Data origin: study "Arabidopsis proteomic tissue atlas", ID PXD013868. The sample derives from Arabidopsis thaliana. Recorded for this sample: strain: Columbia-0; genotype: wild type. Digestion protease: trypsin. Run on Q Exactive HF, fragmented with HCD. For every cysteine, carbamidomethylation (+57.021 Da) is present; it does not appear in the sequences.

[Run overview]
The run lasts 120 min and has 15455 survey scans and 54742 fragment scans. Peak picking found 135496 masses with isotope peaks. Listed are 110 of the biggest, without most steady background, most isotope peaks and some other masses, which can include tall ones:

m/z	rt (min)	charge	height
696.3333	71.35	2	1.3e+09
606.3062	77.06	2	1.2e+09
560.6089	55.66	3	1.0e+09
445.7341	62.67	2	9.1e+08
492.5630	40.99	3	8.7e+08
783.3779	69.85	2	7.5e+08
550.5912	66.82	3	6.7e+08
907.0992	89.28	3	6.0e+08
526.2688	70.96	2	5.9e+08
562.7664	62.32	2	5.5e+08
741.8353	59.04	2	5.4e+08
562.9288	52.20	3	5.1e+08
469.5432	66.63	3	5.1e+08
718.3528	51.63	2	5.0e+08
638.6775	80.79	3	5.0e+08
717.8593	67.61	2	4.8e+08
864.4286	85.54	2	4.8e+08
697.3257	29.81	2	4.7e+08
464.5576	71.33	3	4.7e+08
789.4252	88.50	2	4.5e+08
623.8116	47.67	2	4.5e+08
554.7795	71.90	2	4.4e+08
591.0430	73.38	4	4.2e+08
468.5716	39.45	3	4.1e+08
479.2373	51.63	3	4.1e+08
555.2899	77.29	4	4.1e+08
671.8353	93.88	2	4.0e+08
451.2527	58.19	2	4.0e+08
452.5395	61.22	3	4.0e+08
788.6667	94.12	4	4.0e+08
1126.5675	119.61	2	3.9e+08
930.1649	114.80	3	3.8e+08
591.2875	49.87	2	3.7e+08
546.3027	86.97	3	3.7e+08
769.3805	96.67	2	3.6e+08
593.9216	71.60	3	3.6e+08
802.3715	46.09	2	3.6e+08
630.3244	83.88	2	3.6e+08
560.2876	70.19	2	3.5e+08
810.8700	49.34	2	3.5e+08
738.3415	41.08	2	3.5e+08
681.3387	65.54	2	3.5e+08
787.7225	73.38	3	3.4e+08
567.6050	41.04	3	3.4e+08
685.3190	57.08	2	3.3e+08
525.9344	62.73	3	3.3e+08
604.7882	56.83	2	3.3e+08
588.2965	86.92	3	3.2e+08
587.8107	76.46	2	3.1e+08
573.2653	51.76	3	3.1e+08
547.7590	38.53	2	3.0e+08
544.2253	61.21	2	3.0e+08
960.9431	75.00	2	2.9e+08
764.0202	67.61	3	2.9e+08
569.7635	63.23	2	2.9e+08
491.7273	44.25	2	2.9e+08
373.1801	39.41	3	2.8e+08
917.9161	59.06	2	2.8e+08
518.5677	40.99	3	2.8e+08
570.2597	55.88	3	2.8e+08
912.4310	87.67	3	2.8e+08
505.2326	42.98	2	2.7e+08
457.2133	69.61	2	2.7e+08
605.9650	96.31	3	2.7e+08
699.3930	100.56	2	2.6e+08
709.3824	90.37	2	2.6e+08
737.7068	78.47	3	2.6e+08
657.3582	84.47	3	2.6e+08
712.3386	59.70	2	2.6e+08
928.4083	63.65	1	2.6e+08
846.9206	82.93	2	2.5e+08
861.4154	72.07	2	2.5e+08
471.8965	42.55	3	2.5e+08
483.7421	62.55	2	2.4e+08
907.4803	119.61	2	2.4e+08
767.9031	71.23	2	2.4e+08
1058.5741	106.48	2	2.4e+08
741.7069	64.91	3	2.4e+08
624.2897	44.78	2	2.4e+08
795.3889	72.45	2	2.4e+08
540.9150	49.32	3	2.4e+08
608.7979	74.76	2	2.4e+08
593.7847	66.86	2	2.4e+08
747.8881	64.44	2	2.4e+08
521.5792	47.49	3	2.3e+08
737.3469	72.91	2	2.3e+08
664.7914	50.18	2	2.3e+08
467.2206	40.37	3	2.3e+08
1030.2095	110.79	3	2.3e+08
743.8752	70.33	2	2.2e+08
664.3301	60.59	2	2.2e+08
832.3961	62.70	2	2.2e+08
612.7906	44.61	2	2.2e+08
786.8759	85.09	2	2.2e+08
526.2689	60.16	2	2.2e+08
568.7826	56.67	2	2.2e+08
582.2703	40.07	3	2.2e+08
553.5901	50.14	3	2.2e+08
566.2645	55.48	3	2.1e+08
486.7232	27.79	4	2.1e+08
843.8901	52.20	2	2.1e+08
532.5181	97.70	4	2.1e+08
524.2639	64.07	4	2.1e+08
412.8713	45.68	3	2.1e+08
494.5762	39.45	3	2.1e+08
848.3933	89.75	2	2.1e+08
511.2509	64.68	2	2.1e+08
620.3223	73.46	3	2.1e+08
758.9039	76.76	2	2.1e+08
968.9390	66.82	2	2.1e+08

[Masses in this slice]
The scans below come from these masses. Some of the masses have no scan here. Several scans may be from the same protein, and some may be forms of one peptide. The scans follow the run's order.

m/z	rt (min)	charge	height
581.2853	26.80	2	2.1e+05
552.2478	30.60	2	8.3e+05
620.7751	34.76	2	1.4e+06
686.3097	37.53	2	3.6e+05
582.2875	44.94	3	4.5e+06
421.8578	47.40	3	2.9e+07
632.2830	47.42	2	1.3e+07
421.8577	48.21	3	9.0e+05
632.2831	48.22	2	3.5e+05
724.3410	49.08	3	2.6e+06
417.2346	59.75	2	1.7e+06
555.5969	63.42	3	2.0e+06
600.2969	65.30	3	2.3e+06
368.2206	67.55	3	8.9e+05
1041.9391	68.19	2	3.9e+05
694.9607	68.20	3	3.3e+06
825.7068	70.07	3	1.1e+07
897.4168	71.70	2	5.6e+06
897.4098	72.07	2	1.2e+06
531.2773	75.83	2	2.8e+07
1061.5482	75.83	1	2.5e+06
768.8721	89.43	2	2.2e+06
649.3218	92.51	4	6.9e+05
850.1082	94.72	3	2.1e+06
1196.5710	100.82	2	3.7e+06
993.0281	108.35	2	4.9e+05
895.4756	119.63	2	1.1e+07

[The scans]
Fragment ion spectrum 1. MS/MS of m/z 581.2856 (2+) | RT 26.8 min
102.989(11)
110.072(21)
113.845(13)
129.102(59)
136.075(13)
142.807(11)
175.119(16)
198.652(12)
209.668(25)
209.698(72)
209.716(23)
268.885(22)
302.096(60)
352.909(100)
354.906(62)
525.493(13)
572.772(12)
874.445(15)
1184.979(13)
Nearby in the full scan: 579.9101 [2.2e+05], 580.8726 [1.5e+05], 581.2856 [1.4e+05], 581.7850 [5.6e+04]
Peak labels: no ion series assigned
Top hit: none found

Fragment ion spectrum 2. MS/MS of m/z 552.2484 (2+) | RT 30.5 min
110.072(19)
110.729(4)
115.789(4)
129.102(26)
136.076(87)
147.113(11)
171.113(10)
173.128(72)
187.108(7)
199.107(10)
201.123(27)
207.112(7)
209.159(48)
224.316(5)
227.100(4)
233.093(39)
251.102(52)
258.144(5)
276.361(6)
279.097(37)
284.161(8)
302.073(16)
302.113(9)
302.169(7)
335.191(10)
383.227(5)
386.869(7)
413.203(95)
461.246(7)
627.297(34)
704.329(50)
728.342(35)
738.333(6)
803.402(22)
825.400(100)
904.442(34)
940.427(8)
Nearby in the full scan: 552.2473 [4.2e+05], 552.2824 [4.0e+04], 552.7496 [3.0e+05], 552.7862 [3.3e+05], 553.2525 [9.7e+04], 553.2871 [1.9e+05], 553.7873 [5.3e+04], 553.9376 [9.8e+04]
Peak labels:
147.11	y1
335.19	y3
627.30	y5
728.34	y6
825.40	y7
413.20	y7++
940.43	y8
279.10	b2
129.10	y1-H2O
251.10	a2
171.11	int PT-CO
199.11	int PT
136.08	Y immonium
Top hit: YDPTYESTK - secure
Protein: Phosphatidylinositol-3-phosphatase SAC1 (SAC1, Q7XZU3)
Probable co-eluting peptide: SITVNEAQSR, charge 2, m/z 552.79; its peaks: b2 201.12, b3 302.17, y4 461.25, y6 704.33, y7 803.40, y8 904.44

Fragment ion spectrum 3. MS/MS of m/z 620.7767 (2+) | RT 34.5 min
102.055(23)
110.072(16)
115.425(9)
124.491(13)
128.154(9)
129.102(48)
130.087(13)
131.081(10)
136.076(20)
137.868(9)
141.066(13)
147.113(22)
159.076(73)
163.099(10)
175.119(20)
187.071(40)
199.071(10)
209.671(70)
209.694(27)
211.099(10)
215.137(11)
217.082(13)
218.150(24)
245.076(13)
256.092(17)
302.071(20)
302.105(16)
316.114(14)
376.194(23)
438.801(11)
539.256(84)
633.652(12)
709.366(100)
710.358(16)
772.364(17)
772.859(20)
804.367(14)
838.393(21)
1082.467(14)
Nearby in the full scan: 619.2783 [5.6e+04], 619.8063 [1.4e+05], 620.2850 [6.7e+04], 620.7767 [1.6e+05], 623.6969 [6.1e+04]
Peak labels:
175.12	y1
376.19	y3
539.26	y4
709.37	y6
1082.47	y9
159.08	b2
141.07	b2-H2O
256.09	b3-H2O
131.08	a2
187.07	int EG
199.07	int TD-H2O
217.08	int TD
245.08	int DE
316.11	int EEG
102.06	E immonium
136.08	Y immonium
Top hit: GTDEEGIYSNR - secure
Protein: Histone-lysine N-methyltransferase ASHH2 (ASHH2, Q2LAE1)

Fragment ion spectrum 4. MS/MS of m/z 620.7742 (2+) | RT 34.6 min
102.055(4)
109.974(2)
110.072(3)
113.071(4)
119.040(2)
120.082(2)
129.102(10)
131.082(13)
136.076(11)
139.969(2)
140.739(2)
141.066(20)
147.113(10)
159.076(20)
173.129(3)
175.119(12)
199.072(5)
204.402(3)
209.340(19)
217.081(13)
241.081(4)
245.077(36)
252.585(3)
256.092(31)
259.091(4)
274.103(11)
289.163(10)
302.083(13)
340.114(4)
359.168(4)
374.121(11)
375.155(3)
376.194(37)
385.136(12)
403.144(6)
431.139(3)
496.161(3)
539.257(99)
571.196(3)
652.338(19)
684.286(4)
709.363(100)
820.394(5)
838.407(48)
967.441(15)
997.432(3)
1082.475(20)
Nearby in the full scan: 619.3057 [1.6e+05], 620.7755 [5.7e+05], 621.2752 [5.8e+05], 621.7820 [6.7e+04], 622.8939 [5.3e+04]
The same precursor as scan 3 and at about the same time. Recurring here: that scan's b2, y1, y3, y4, y6 and y9.
Peak labels:
175.12	y1
289.16	y2
376.19	y3
539.26	y4
652.34	y5
709.36	y6
838.41	y7
967.44	y8
1082.48	y9
159.08	b2
274.10	b3
403.14	b4
359.17	y3-NH3
820.39	y7-H2O
141.07	b2-H2O
256.09	b3-H2O
385.14	b4-H2O
571.20	b6-H2O
684.29	b7-H2O
131.08	a2
199.07	int TD-H2O
217.08	int TD
241.08	int EE-H2O
245.08	int DE
259.09	int EE
374.12	int DEE
431.14	int DEEG
102.06	E immonium
136.08	Y immonium
Top hit: GTDEEGIYSNR - secure
Protein: Histone-lysine N-methyltransferase ASHH2 (ASHH2, Q2LAE1)

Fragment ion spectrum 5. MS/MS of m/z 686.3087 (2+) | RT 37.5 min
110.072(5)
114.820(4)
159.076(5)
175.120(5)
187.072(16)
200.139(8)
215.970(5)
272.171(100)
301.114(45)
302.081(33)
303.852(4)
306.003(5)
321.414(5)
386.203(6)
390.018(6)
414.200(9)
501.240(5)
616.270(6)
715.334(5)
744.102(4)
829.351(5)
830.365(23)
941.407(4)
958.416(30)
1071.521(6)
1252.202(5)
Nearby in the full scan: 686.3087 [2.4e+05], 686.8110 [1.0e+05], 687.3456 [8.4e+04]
Peak labels:
175.12	y1
272.17	y2
501.24	y4
616.27	y5
715.33	y6
830.37	y7
958.42	y8
1071.52	y9
187.07	b2
301.11	b3
414.20	b4
941.41	y8-NH3
159.08	a2
386.20	a4
Top hit: DANIQDVN(+0.98)NDPR - probable; else DANIQDVNN(+0.98)DPR - outside chance
Protein: Enhancer of mRNA-decapping protein 4 (VCS, Q9LTT8)

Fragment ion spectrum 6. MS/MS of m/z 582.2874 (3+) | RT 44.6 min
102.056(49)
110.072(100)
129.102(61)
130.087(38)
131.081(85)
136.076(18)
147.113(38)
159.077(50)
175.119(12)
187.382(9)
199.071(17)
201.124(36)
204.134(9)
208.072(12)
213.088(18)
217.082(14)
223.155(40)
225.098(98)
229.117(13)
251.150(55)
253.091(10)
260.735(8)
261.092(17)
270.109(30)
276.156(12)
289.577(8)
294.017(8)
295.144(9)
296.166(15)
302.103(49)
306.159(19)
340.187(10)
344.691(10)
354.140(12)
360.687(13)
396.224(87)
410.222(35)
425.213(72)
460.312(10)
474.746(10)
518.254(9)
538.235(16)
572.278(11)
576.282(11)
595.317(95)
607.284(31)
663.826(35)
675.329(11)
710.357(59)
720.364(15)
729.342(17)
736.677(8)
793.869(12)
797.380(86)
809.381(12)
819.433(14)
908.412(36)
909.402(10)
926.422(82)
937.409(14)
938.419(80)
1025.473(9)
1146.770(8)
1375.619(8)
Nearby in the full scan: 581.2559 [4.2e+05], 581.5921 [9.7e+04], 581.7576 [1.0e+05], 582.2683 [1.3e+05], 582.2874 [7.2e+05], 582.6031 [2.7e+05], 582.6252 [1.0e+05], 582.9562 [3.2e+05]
Peak labels:
175.12	y1
425.21	y3
595.32	y5
710.36	y6
797.38	y7
926.42	y8
1025.47	y9
251.15	b2
296.17	b5++
720.36	b6
360.69	b6++
819.43	b7
410.22	b7++
474.75	b8++
518.25	b9++
908.41	y8-H2O
909.40	y8-NH3
223.16	a2
576.28	p-H2O+++
199.07	int ES-H2O
201.12	int IS
213.09	int PD
217.08	int ES
229.12	int EV
102.06	E immonium
110.07	H immonium
136.08	Y immonium
Top hit: HIKPDEVESDGISYR - secure
Protein: Histone-lysine N-methyltransferase ASHH2 (ASHH2, Q2LAE1)

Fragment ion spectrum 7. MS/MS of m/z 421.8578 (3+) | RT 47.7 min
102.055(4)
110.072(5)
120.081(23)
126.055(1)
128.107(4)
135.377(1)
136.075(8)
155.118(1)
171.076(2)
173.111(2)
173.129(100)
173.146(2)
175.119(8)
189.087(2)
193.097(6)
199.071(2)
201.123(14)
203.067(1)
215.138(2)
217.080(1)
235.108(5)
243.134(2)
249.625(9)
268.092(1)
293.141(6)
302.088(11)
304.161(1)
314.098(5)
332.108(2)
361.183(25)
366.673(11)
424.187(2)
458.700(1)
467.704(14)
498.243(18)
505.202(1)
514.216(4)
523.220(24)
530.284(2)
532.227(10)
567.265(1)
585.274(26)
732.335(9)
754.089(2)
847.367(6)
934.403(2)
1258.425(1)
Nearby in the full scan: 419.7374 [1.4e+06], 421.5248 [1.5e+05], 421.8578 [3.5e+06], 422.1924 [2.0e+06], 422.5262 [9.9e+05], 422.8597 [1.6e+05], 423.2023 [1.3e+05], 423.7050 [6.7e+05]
Peak labels:
175.12	y1
304.16	y2
361.18	y3
498.24	y4
249.63	y4++
585.27	y5
293.14	y5++
366.67	y6++
847.37	y7
424.19	y7++
934.40	y8
467.70	y8++
201.12	b2
532.23	b5
567.27	y5-H2O
458.70	y8-H2O++
523.22	y9-H2O++
514.22	b5-H2O
173.13	a2
189.09	int ES-CO
199.07	int ES-H2O
203.07	int SD
215.14	int LE-CO
217.08	int ES
235.11	int FS
243.13	int LE
314.10	int ESD-H2O
332.11	int ESD
102.06	E immonium
110.07	H immonium
120.08	F immonium
Top hit: SLESDFSHGER - secure
Protein: Vacuolar protein sorting-associated protein 54, chloroplastic (VPS54, F4JT76)

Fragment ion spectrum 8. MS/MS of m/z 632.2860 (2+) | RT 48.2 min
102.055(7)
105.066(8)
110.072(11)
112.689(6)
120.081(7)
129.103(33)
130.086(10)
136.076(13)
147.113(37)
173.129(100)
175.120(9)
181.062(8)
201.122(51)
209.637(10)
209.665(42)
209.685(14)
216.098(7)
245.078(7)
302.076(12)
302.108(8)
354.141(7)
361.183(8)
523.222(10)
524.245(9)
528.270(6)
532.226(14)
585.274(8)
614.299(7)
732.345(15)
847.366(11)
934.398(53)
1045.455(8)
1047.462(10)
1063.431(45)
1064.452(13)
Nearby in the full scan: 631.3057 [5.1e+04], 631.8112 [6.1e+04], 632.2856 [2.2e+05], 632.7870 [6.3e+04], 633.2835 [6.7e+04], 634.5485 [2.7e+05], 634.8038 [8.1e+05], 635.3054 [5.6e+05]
The same neutral mass as scan 7, in a different charge state. The peaks in common include scan 7's b2, b5, y1, y3, y5, y7 and y8.
Peak labels:
175.12	y1
361.18	y3
585.27	y5
732.35	y6
847.37	y7
934.40	y8
1063.43	y9
201.12	b2
532.23	b5
523.22	y9-H2O++
173.13	a2
102.06	E immonium
110.07	H immonium
120.08	F immonium
Top hit: SLESDFSHGER - secure
Protein: Vacuolar protein sorting-associated protein 54, chloroplastic (VPS54, F4JT76)

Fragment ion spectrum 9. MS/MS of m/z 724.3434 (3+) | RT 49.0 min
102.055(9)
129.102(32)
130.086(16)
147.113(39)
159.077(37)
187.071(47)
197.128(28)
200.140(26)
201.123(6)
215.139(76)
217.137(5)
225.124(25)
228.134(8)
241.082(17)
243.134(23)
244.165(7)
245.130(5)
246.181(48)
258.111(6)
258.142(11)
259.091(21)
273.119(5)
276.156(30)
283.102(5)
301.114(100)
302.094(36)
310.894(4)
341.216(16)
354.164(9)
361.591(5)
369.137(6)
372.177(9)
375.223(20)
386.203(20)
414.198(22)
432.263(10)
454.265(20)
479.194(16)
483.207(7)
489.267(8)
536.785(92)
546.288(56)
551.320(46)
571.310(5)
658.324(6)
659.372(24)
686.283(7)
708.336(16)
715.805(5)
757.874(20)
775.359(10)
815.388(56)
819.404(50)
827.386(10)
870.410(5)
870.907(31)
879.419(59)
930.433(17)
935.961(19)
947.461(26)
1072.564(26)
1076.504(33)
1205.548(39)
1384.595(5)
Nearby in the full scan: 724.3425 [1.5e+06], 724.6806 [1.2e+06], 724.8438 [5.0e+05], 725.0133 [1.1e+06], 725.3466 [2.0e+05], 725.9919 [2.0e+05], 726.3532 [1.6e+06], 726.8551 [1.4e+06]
Compared with scan 5, this peptide measures about 799.41 Da heavier. Shared peaks include that scan's b2, b3 and b4.
Peak labels:
147.11	y1
246.18	y2
375.22	y3
819.40	y7
1072.56	y9
536.79	y9++
708.34	y12++
757.87	y13++
815.39	y14++
879.42	y15++
935.96	y16++
187.07	b2
301.11	b3
414.20	b4
129.10	y1-H2O
130.09	y1-NH3
870.91	y15-NH3++
283.10	b3-H2O
159.08	a2
273.12	a3
386.20	a4
200.14	int NI-CO
228.13	int NI
102.06	E immonium
Top hit: DANIQDVNNDPRDTEVEVK - secure
Protein: Enhancer of mRNA-decapping protein 4 (VCS, Q9LTT8)
Probable co-eluting peptide: EIEEQCLGNVEK, charge 2, m/z 724.34; its peaks: b2 243.13, y2 276.16, b3 372.18, y4 489.27, y5 546.29, y6 659.37, y8 947.46, y9 1076.50, y10 1205.55

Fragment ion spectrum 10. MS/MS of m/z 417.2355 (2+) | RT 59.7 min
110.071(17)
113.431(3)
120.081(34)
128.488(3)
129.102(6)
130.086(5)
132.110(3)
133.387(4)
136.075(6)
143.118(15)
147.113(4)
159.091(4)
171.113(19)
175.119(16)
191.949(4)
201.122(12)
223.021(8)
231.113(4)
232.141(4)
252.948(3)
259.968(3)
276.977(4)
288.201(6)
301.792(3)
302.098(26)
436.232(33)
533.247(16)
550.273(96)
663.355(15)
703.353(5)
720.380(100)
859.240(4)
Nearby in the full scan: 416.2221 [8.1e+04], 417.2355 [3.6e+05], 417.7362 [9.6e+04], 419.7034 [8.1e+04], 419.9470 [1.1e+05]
Peak labels:
175.12	y1
232.14	y2
436.23	y4
550.27	y5
663.36	y6
720.38	y7
171.11	b2
533.25	y5-NH3
703.35	y7-NH3
143.12	a2
120.08	F immonium
Top hit: IGINGFGR - secure
Protein: Glyceraldehyde-3-phosphate dehydrogenase GAPC1, cytosolic (GAPC1, P25858) (or a close relative)

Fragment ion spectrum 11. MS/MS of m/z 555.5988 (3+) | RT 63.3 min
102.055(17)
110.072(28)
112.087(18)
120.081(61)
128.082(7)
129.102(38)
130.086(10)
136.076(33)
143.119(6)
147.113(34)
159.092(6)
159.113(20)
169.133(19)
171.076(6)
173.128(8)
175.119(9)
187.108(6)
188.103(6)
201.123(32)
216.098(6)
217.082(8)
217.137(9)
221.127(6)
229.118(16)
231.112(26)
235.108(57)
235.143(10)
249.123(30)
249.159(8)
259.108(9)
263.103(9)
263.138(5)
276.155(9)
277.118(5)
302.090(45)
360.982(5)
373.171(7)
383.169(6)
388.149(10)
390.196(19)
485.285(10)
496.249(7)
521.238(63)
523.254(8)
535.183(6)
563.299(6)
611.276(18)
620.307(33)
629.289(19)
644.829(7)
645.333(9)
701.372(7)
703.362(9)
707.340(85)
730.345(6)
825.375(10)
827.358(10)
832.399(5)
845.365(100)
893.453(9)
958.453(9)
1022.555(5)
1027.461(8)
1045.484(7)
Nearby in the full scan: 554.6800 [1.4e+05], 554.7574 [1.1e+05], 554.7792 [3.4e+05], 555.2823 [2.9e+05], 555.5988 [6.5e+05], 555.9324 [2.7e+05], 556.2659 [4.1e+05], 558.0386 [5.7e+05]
Peak labels:
147.11	y1
276.16	y2
390.20	y3
521.24	y4
620.31	y5
707.34	y6
629.29	b5
730.35	b6
845.37	b7
958.45	b8
1045.48	b9
129.10	y1-H2O
130.09	y1-NH3
373.17	y3-NH3
383.17	b3-H2O
496.25	b4-H2O
249.12	b4-NH3++
611.28	b5-H2O
827.36	b7-H2O
1027.46	b9-H2O
102.06	a1
217.08	a2
159.11	int SV-CO
173.13	int LS-CO
187.11	int SV
201.12	int LS
229.12	int LD
112.09	R-NH3 immonium
Top hit: EDRLDTDLSVMNEK - secure
Protein: Histone-lysine N-methyltransferase ASHH2 (ASHH2, Q2LAE1)

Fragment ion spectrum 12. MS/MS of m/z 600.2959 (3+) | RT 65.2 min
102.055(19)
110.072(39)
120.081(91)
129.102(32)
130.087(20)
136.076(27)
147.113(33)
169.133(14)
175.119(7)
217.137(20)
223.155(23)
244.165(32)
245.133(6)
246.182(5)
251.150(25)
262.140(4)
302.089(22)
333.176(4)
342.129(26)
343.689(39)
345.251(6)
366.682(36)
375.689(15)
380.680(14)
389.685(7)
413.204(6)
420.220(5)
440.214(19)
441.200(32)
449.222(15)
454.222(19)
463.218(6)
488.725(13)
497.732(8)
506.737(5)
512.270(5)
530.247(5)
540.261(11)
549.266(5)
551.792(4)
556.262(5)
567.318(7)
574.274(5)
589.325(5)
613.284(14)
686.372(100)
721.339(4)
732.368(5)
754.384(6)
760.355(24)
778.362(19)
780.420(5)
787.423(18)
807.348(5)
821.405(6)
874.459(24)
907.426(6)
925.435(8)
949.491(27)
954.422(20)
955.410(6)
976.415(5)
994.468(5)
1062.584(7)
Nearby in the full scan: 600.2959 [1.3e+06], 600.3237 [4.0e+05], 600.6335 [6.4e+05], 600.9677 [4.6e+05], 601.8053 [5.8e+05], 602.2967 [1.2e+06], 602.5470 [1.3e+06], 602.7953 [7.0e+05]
Peak labels:
147.11	y1
246.18	y2
345.25	y3
589.33	y5
686.37	y6
343.69	y6++
787.42	y7
874.46	y8
574.27	b5
778.36	b7
389.69	b7++
925.44	b8
463.22	b8++
506.74	b9++
129.10	y1-H2O
130.09	y1-NH3
556.26	b5-H2O
613.28	b6-H2O
760.36	b7-H2O
380.68	b7-H2O++
907.43	b8-H2O
454.22	b8-H2O++
994.47	b9-H2O
497.73	b9-H2O++
102.06	a1
223.16	int LH-CO
251.15	int LH
342.13	int PED
441.20	int PEDV
110.07	H immonium
120.08	F immonium
Top hit: EGLHHGFFSTPEDVVK - secure
Protein: Histone-lysine N-methyltransferase ASHH2 (ASHH2, Q2LAE1)

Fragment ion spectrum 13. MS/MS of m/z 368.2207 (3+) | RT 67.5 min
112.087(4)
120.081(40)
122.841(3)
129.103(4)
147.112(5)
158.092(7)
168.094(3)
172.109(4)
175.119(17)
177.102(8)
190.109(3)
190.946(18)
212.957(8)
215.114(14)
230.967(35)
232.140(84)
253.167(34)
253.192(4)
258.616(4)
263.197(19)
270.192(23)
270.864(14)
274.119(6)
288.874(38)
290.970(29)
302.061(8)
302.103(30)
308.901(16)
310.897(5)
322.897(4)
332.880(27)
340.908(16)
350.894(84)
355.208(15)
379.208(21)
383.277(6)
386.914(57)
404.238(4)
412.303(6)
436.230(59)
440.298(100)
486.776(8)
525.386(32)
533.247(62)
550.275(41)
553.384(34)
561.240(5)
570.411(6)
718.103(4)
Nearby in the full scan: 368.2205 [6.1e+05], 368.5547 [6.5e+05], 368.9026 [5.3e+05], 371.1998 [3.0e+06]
Compared with scan 10, the neutral mass is about 269.18 Da heavier. Recurring here: that scan's y1, y2, y4 and y5. Moved by the same mass: that scan's b2 to 440.30 (b4 here).
Peak labels:
175.12	y1
232.14	y2
379.21	y3
190.11	y3++
436.23	y4
550.28	y5
270.19	b2
383.28	b3
440.30	b4
553.38	b5
158.09	y1-NH3
215.11	y2-NH3
533.25	y5-NH3
486.78	y9-NH3++
253.17	b2-NH3
412.30	a4
525.39	a5
112.09	R-NH3 immonium
120.08	F immonium
Top hit: IRIGINGFGR - secure
Protein: Glyceraldehyde-3-phosphate dehydrogenase GAPC1, cytosolic (GAPC1, P25858) (or a close relative)

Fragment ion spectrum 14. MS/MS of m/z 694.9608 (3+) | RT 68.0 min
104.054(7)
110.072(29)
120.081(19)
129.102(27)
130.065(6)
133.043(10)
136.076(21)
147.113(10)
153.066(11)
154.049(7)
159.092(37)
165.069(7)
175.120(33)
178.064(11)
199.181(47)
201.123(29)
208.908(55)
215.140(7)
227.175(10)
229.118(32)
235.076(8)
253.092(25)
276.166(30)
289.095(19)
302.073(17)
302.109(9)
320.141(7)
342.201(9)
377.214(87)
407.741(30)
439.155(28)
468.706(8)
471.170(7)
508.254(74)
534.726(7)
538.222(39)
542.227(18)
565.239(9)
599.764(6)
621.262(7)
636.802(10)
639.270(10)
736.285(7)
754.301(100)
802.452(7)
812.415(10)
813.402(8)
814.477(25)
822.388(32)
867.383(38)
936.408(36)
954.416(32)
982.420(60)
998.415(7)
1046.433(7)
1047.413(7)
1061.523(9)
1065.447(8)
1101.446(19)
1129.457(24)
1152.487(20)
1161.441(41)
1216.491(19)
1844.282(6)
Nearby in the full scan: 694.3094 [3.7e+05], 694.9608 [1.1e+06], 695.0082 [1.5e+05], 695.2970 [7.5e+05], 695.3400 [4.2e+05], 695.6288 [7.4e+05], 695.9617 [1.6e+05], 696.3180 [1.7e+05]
Peak labels:
175.12	y1
276.17	y2
377.21	y3
508.25	y4
822.39	y6
982.42	y7
1129.46	y8
565.24	y8++
1216.49	y9
253.09	b2
439.16	b4
538.22	b5
639.27	b6
320.14	b6++
754.30	b7
867.38	b8
954.42	b9
1101.45	b10
1152.49	y9-CH4SO
621.26	b6-H2O
736.29	b7-H2O
936.41	b9-H2O
468.71	b9-H2O++
542.23	b10-H2O++
201.12	int VT
229.12	int EV
235.08	int SM(+15.99)
289.10	int CQ
104.05	M immonium
110.07	H immonium
133.04	C(cam) immonium
159.09	W immonium
Top hit: HDGEVTDLSM(+15.99)CQWMTTR - secure
Protein: Enhancer of mRNA-decapping protein 4 (VCS, Q9LTT8) (or a close relative)

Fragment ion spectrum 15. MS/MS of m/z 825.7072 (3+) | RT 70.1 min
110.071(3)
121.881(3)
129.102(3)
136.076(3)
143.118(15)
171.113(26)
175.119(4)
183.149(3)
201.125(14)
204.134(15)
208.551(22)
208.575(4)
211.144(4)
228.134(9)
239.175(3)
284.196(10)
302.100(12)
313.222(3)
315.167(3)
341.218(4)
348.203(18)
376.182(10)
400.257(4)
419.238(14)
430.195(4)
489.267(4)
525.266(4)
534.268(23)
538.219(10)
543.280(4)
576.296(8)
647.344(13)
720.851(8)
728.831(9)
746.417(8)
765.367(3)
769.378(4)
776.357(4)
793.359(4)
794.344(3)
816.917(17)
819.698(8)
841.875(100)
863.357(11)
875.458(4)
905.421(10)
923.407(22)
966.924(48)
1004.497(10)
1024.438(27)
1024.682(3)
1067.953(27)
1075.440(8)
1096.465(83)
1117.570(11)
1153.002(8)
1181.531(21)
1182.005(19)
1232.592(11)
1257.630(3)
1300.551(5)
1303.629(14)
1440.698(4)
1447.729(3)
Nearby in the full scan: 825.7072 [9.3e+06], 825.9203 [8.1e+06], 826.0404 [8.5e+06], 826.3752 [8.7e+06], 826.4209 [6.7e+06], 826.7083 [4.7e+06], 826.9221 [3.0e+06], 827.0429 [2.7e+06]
Peak labels:
175.12	y1
863.36	y6
1075.44	y8
538.22	y8++
1300.55	y11
728.83	y12++
841.88	y14++
923.41	y15++
966.92	y16++
1024.44	y17++
1067.95	y18++
1096.47	y19++
1153.00	y20++
1181.53	y21++
171.11	b2
284.20	b3
341.22	b4
543.28	b6
793.36	b8
525.27	b6-H2O
143.12	a2
313.22	a4
819.70	p-H2O+++
228.13	int GLG
315.17	int GLGS
136.08	Y immonium
Top hit: LGLGSDSYPERPGAPDCAYYMR - secure
Protein: Zinc finger CCCH domain-containing protein 32 (At2g47850, Q84W91)

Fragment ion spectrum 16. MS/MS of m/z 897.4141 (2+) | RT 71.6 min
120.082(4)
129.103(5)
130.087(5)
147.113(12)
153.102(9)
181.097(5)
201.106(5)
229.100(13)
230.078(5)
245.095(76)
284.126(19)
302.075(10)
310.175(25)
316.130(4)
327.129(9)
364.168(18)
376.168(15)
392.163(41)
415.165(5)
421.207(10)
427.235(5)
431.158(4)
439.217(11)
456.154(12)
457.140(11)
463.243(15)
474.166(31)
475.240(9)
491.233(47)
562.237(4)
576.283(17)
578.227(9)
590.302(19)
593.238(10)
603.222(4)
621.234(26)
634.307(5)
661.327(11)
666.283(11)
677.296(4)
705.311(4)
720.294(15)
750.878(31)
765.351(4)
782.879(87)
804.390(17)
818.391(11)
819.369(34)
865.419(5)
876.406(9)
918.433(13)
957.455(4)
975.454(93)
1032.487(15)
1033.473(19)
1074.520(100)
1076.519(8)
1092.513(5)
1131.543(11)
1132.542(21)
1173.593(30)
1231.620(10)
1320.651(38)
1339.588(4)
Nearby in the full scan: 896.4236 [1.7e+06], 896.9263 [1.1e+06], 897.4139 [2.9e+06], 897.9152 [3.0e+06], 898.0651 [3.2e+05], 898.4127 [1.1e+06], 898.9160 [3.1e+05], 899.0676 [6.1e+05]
Peak labels:
147.11	y1
310.18	y2
439.22	y3
576.28	y4
705.31	y5
918.43	y7
1074.52	y9
1173.59	y10
1320.65	y11
782.88	y13++
818.39	y14++
230.08	b2
327.13	b3
474.17	b4
621.23	b5
720.29	b6
819.37	b7
876.41	b8
975.45	b9
129.10	y1-H2O
130.09	y1-NH3
421.21	y3-H2O
750.88	y13-CH4SO++
456.15	b4-H2O
603.22	b5-H2O
957.46	b9-H2O
593.24	a5
245.10	int PM(+15.99)
316.13	int APM(+15.99)
392.16	int PM(+15.99)F
491.23	int PM(+15.99)FV
590.30	int PM(+15.99)FVV
120.08	F immonium
Top hit: (+43.01)-DAPM(+15.99)FVVGVNEHEYK - favoured
Protein: Glyceraldehyde-3-phosphate dehydrogenase GAPC1, cytosolic (GAPC1, P25858) (or a close relative), if the peptide is right

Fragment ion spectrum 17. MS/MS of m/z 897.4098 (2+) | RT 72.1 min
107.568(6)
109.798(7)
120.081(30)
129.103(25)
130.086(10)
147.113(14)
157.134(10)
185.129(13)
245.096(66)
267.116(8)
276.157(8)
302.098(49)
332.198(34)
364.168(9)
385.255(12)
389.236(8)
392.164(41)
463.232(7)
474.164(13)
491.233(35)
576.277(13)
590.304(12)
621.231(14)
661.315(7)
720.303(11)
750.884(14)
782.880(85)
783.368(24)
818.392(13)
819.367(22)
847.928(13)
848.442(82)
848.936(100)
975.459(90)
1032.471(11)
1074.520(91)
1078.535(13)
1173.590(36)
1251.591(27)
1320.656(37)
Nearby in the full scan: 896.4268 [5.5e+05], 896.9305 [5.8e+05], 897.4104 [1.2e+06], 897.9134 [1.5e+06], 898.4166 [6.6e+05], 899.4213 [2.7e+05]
Peak labels:
147.11	y1
576.28	y4
1074.52	y9
1173.59	y10
1320.66	y11
782.88	y13++
818.39	y14++
474.16	b4
621.23	b5
720.30	b6
819.37	b7
975.46	b9
129.10	y1-H2O
130.09	y1-NH3
245.10	int PM(+15.99)
392.16	int PM(+15.99)F
491.23	int PM(+15.99)FV
590.30	int PM(+15.99)FVV
120.08	F immonium
Top hit: (+43.01)-DAPM(+15.99)FVVGVNEHEYK - favoured
Protein: Glyceraldehyde-3-phosphate dehydrogenase GAPC1, cytosolic (GAPC1, P25858) (or a close relative), if the peptide is right

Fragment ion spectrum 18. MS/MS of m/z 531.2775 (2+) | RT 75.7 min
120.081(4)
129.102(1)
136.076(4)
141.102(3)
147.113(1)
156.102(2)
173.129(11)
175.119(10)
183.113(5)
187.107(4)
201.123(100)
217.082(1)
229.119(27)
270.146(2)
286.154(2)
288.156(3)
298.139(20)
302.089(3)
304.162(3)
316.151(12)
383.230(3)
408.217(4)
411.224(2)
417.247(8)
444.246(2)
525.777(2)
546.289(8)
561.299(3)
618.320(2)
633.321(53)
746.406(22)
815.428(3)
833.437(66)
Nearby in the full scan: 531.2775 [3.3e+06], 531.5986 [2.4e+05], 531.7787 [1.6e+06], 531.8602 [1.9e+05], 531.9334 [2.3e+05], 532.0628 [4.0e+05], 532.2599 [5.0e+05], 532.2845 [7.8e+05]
Peak labels:
175.12	y1
304.16	y2
417.25	y3
546.29	y4
633.32	y5
746.41	y6
833.44	y7
229.12	b2
316.15	b3
286.15	y2-H2O
815.43	y7-H2O
408.22	y7-H2O++
298.14	b3-H2O
411.22	b4-H2O
201.12	a2
288.16	a3
217.08	int SE
Top hit: DLSLSELER - secure
Protein: Glutamate dehydrogenase 2 (GDH2, Q38946)

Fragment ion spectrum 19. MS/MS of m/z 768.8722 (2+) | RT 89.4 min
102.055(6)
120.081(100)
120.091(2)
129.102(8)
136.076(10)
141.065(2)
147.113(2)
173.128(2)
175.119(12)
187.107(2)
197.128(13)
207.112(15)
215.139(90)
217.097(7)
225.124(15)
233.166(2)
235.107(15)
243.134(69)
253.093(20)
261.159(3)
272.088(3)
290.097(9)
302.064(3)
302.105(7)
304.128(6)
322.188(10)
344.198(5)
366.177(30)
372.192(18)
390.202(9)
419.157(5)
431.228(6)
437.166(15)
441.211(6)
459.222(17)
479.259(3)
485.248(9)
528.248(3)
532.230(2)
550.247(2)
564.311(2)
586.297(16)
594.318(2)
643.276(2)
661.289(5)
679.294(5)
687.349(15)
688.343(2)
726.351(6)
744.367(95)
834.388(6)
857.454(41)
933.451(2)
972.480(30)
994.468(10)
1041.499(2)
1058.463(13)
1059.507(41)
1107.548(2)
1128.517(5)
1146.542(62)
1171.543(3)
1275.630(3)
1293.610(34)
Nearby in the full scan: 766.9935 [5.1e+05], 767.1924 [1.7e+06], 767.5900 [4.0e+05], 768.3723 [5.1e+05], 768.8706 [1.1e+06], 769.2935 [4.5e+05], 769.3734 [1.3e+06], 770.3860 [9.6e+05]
Peak labels:
175.12	y1
322.19	y2
485.25	y3
586.30	y4
687.35	y5
744.37	y6
857.45	y7
972.48	y8
1059.51	y9
1146.54	y10
1293.61	y11
243.13	b2
390.20	b3
679.29	b6
726.35	y6-H2O
1041.50	y9-H2O
225.12	b2-H2O
372.19	b3-H2O
459.22	b4-H2O
661.29	b6-H2O
102.06	a1
215.14	a2
207.11	int FS-CO
217.10	int FS-H2O
233.17	int LF-CO
235.11	int FS
261.16	int LF
272.09	int SSD-H2O
290.10	int SSD
437.17	int FSSD
120.08	F immonium
136.08	Y immonium
Top hit: ELFSSDIGTTYFR as its M+1 isotope - secure
Protein: Histone-lysine N-methyltransferase ASHH2 (ASHH2, Q2LAE1)

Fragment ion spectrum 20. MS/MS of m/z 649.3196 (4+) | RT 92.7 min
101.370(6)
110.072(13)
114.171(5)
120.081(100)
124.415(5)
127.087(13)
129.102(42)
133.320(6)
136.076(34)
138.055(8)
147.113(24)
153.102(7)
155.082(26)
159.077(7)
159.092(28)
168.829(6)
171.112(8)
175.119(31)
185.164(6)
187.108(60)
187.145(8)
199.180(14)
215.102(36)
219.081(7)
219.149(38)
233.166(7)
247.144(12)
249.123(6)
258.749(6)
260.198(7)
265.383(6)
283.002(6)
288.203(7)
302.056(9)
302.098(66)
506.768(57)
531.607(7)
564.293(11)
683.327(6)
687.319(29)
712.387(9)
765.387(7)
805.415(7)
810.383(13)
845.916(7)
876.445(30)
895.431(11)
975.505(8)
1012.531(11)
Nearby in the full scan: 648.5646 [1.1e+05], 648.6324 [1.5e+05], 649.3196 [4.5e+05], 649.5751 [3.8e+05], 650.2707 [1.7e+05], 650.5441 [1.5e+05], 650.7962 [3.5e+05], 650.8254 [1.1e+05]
Peak labels:
175.12	y1
288.20	y2
1012.53	y9
506.77	y9++
564.29	y10++
687.32	y12++
810.38	y14++
895.43	y16++
805.42	b7
876.45	b8
975.51	b9
302.10	int DDA
110.07	H immonium
120.08	F immonium
Top hit: KIFVSDDAVFVDMDPGHSFQAIR - probable
Protein: Non-specific phospholipase C1 (NPC1, Q8L7Y9)

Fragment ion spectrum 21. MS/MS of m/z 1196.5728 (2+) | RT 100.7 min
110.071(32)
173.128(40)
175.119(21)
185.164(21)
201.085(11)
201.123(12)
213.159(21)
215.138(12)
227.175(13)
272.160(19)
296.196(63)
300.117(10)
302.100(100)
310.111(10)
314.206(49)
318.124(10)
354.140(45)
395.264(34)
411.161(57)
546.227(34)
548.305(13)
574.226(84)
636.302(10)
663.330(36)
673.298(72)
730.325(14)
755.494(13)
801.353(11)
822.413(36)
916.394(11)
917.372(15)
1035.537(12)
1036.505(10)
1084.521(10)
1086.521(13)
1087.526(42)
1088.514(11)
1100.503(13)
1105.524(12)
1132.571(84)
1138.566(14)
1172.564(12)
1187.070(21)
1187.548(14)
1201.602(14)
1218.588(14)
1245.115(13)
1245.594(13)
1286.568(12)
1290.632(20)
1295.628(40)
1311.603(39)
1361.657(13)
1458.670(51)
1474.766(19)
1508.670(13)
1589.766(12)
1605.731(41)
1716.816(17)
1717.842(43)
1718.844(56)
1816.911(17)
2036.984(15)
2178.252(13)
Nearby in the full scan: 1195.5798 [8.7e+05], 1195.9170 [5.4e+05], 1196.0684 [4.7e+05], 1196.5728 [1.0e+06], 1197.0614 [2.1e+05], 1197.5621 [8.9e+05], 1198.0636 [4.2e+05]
Peak labels:
548.31	y5
663.33	y6
1035.54	y10
1311.60	y12
1605.73	y14
1718.84	y15
201.12	b2
272.16	b3
1458.67	b13
173.13	a2
1187.55	p-H2O++
Top hit: SLAESEGLFFM(+15.99)ETSALDSTNVK - probable
Protein: Ras-related protein RABA5c (RABA5C, P28187)

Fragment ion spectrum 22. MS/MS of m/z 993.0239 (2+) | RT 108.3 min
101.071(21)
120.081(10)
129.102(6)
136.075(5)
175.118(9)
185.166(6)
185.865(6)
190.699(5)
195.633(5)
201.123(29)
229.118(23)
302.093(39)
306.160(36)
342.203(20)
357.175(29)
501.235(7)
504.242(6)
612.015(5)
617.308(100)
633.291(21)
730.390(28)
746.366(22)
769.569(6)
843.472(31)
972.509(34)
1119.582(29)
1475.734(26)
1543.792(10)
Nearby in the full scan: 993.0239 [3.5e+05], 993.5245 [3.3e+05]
Peak labels: no ion series assigned
Top hit: none found

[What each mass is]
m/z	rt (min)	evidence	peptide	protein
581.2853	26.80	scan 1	unknown	-
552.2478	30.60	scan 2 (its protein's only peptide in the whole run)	YDPTYESTK	SAC1 (rests on one peptide)
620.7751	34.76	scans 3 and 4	GTDEEGIYSNR	ASHH2
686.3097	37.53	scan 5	DANIQDVN(+0.98)NDPR (site uncertain)	VCS
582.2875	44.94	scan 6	HIKPDEVESDGISYR	ASHH2
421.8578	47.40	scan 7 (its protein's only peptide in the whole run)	SLESDFSHGER	VPS54 (rests on one peptide)
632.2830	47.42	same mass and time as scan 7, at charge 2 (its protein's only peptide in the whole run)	SLESDFSHGER	VPS54 (rests on one peptide)
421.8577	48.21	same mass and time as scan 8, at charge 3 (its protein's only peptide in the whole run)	SLESDFSHGER	VPS54 (rests on one peptide)
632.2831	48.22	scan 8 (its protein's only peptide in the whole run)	SLESDFSHGER	VPS54 (rests on one peptide)
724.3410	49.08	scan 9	DANIQDVNNDPRDTEVEVK	VCS
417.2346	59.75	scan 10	IGINGFGR	GAPC1 (or a close relative)
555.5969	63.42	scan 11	EDRLDTDLSVMNEK	ASHH2
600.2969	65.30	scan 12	EGLHHGFFSTPEDVVK	ASHH2
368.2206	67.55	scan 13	IRIGINGFGR	GAPC1 (or a close relative)
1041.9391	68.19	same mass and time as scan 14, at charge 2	HDGEVTDLSM(+15.99)CQWMTTR	VCS (or a close relative)
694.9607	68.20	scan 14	HDGEVTDLSM(+15.99)CQWMTTR	VCS (or a close relative)
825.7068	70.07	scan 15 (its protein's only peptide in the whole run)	LGLGSDSYPERPGAPDCAYYMR	At2g47850 (rests on one peptide)
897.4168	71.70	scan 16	(+43.01)-DAPM(+15.99)FVVGVNEHEYK (uncertain)	GAPC1 (or a close relative), if the peptide is right
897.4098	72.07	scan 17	(+43.01)-DAPM(+15.99)FVVGVNEHEYK (uncertain)	GAPC1 (or a close relative), if the peptide is right
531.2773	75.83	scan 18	DLSLSELER	GDH2
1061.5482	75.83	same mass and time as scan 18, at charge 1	DLSLSELER	GDH2
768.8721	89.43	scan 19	ELFSSDIGTTYFR as its M+1 isotope	ASHH2
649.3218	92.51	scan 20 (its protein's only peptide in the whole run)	KIFVSDDAVFVDMDPGHSFQAIR	NPC1 (rests on one peptide)
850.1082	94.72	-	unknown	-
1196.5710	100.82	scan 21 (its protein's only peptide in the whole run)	SLAESEGLFFM(+15.99)ETSALDSTNVK	RABA5C (rests on one peptide)
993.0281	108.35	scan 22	unknown	-
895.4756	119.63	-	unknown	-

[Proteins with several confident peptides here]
- Scans 3, 4, 6, 11, 12 and 19: 5 peptides of Histone-lysine N-methyltransferase ASHH2 (ASHH2, Q2LAE1). These scans cover residues 201-215, 320-333, 714-729, 1411-1421 and 1712-1724 of its 1759 residues.
- Scans 5, 9 and 14: 3 peptides of Enhancer of mRNA-decapping protein 4 (VCS, Q9LTT8). These scans cover residues 355-371 and 773-791 of its 1344 residues. 1 of the peptides could also come from a close relative.
- Scans 10 and 13: 2 peptides of Glyceraldehyde-3-phosphate dehydrogenase GAPC1, cytosolic (GAPC1, P25858). These scans cover residues 6-15 of its 338 residues. Each could also come from a close relative. Scans 16 and 17 may belong here too.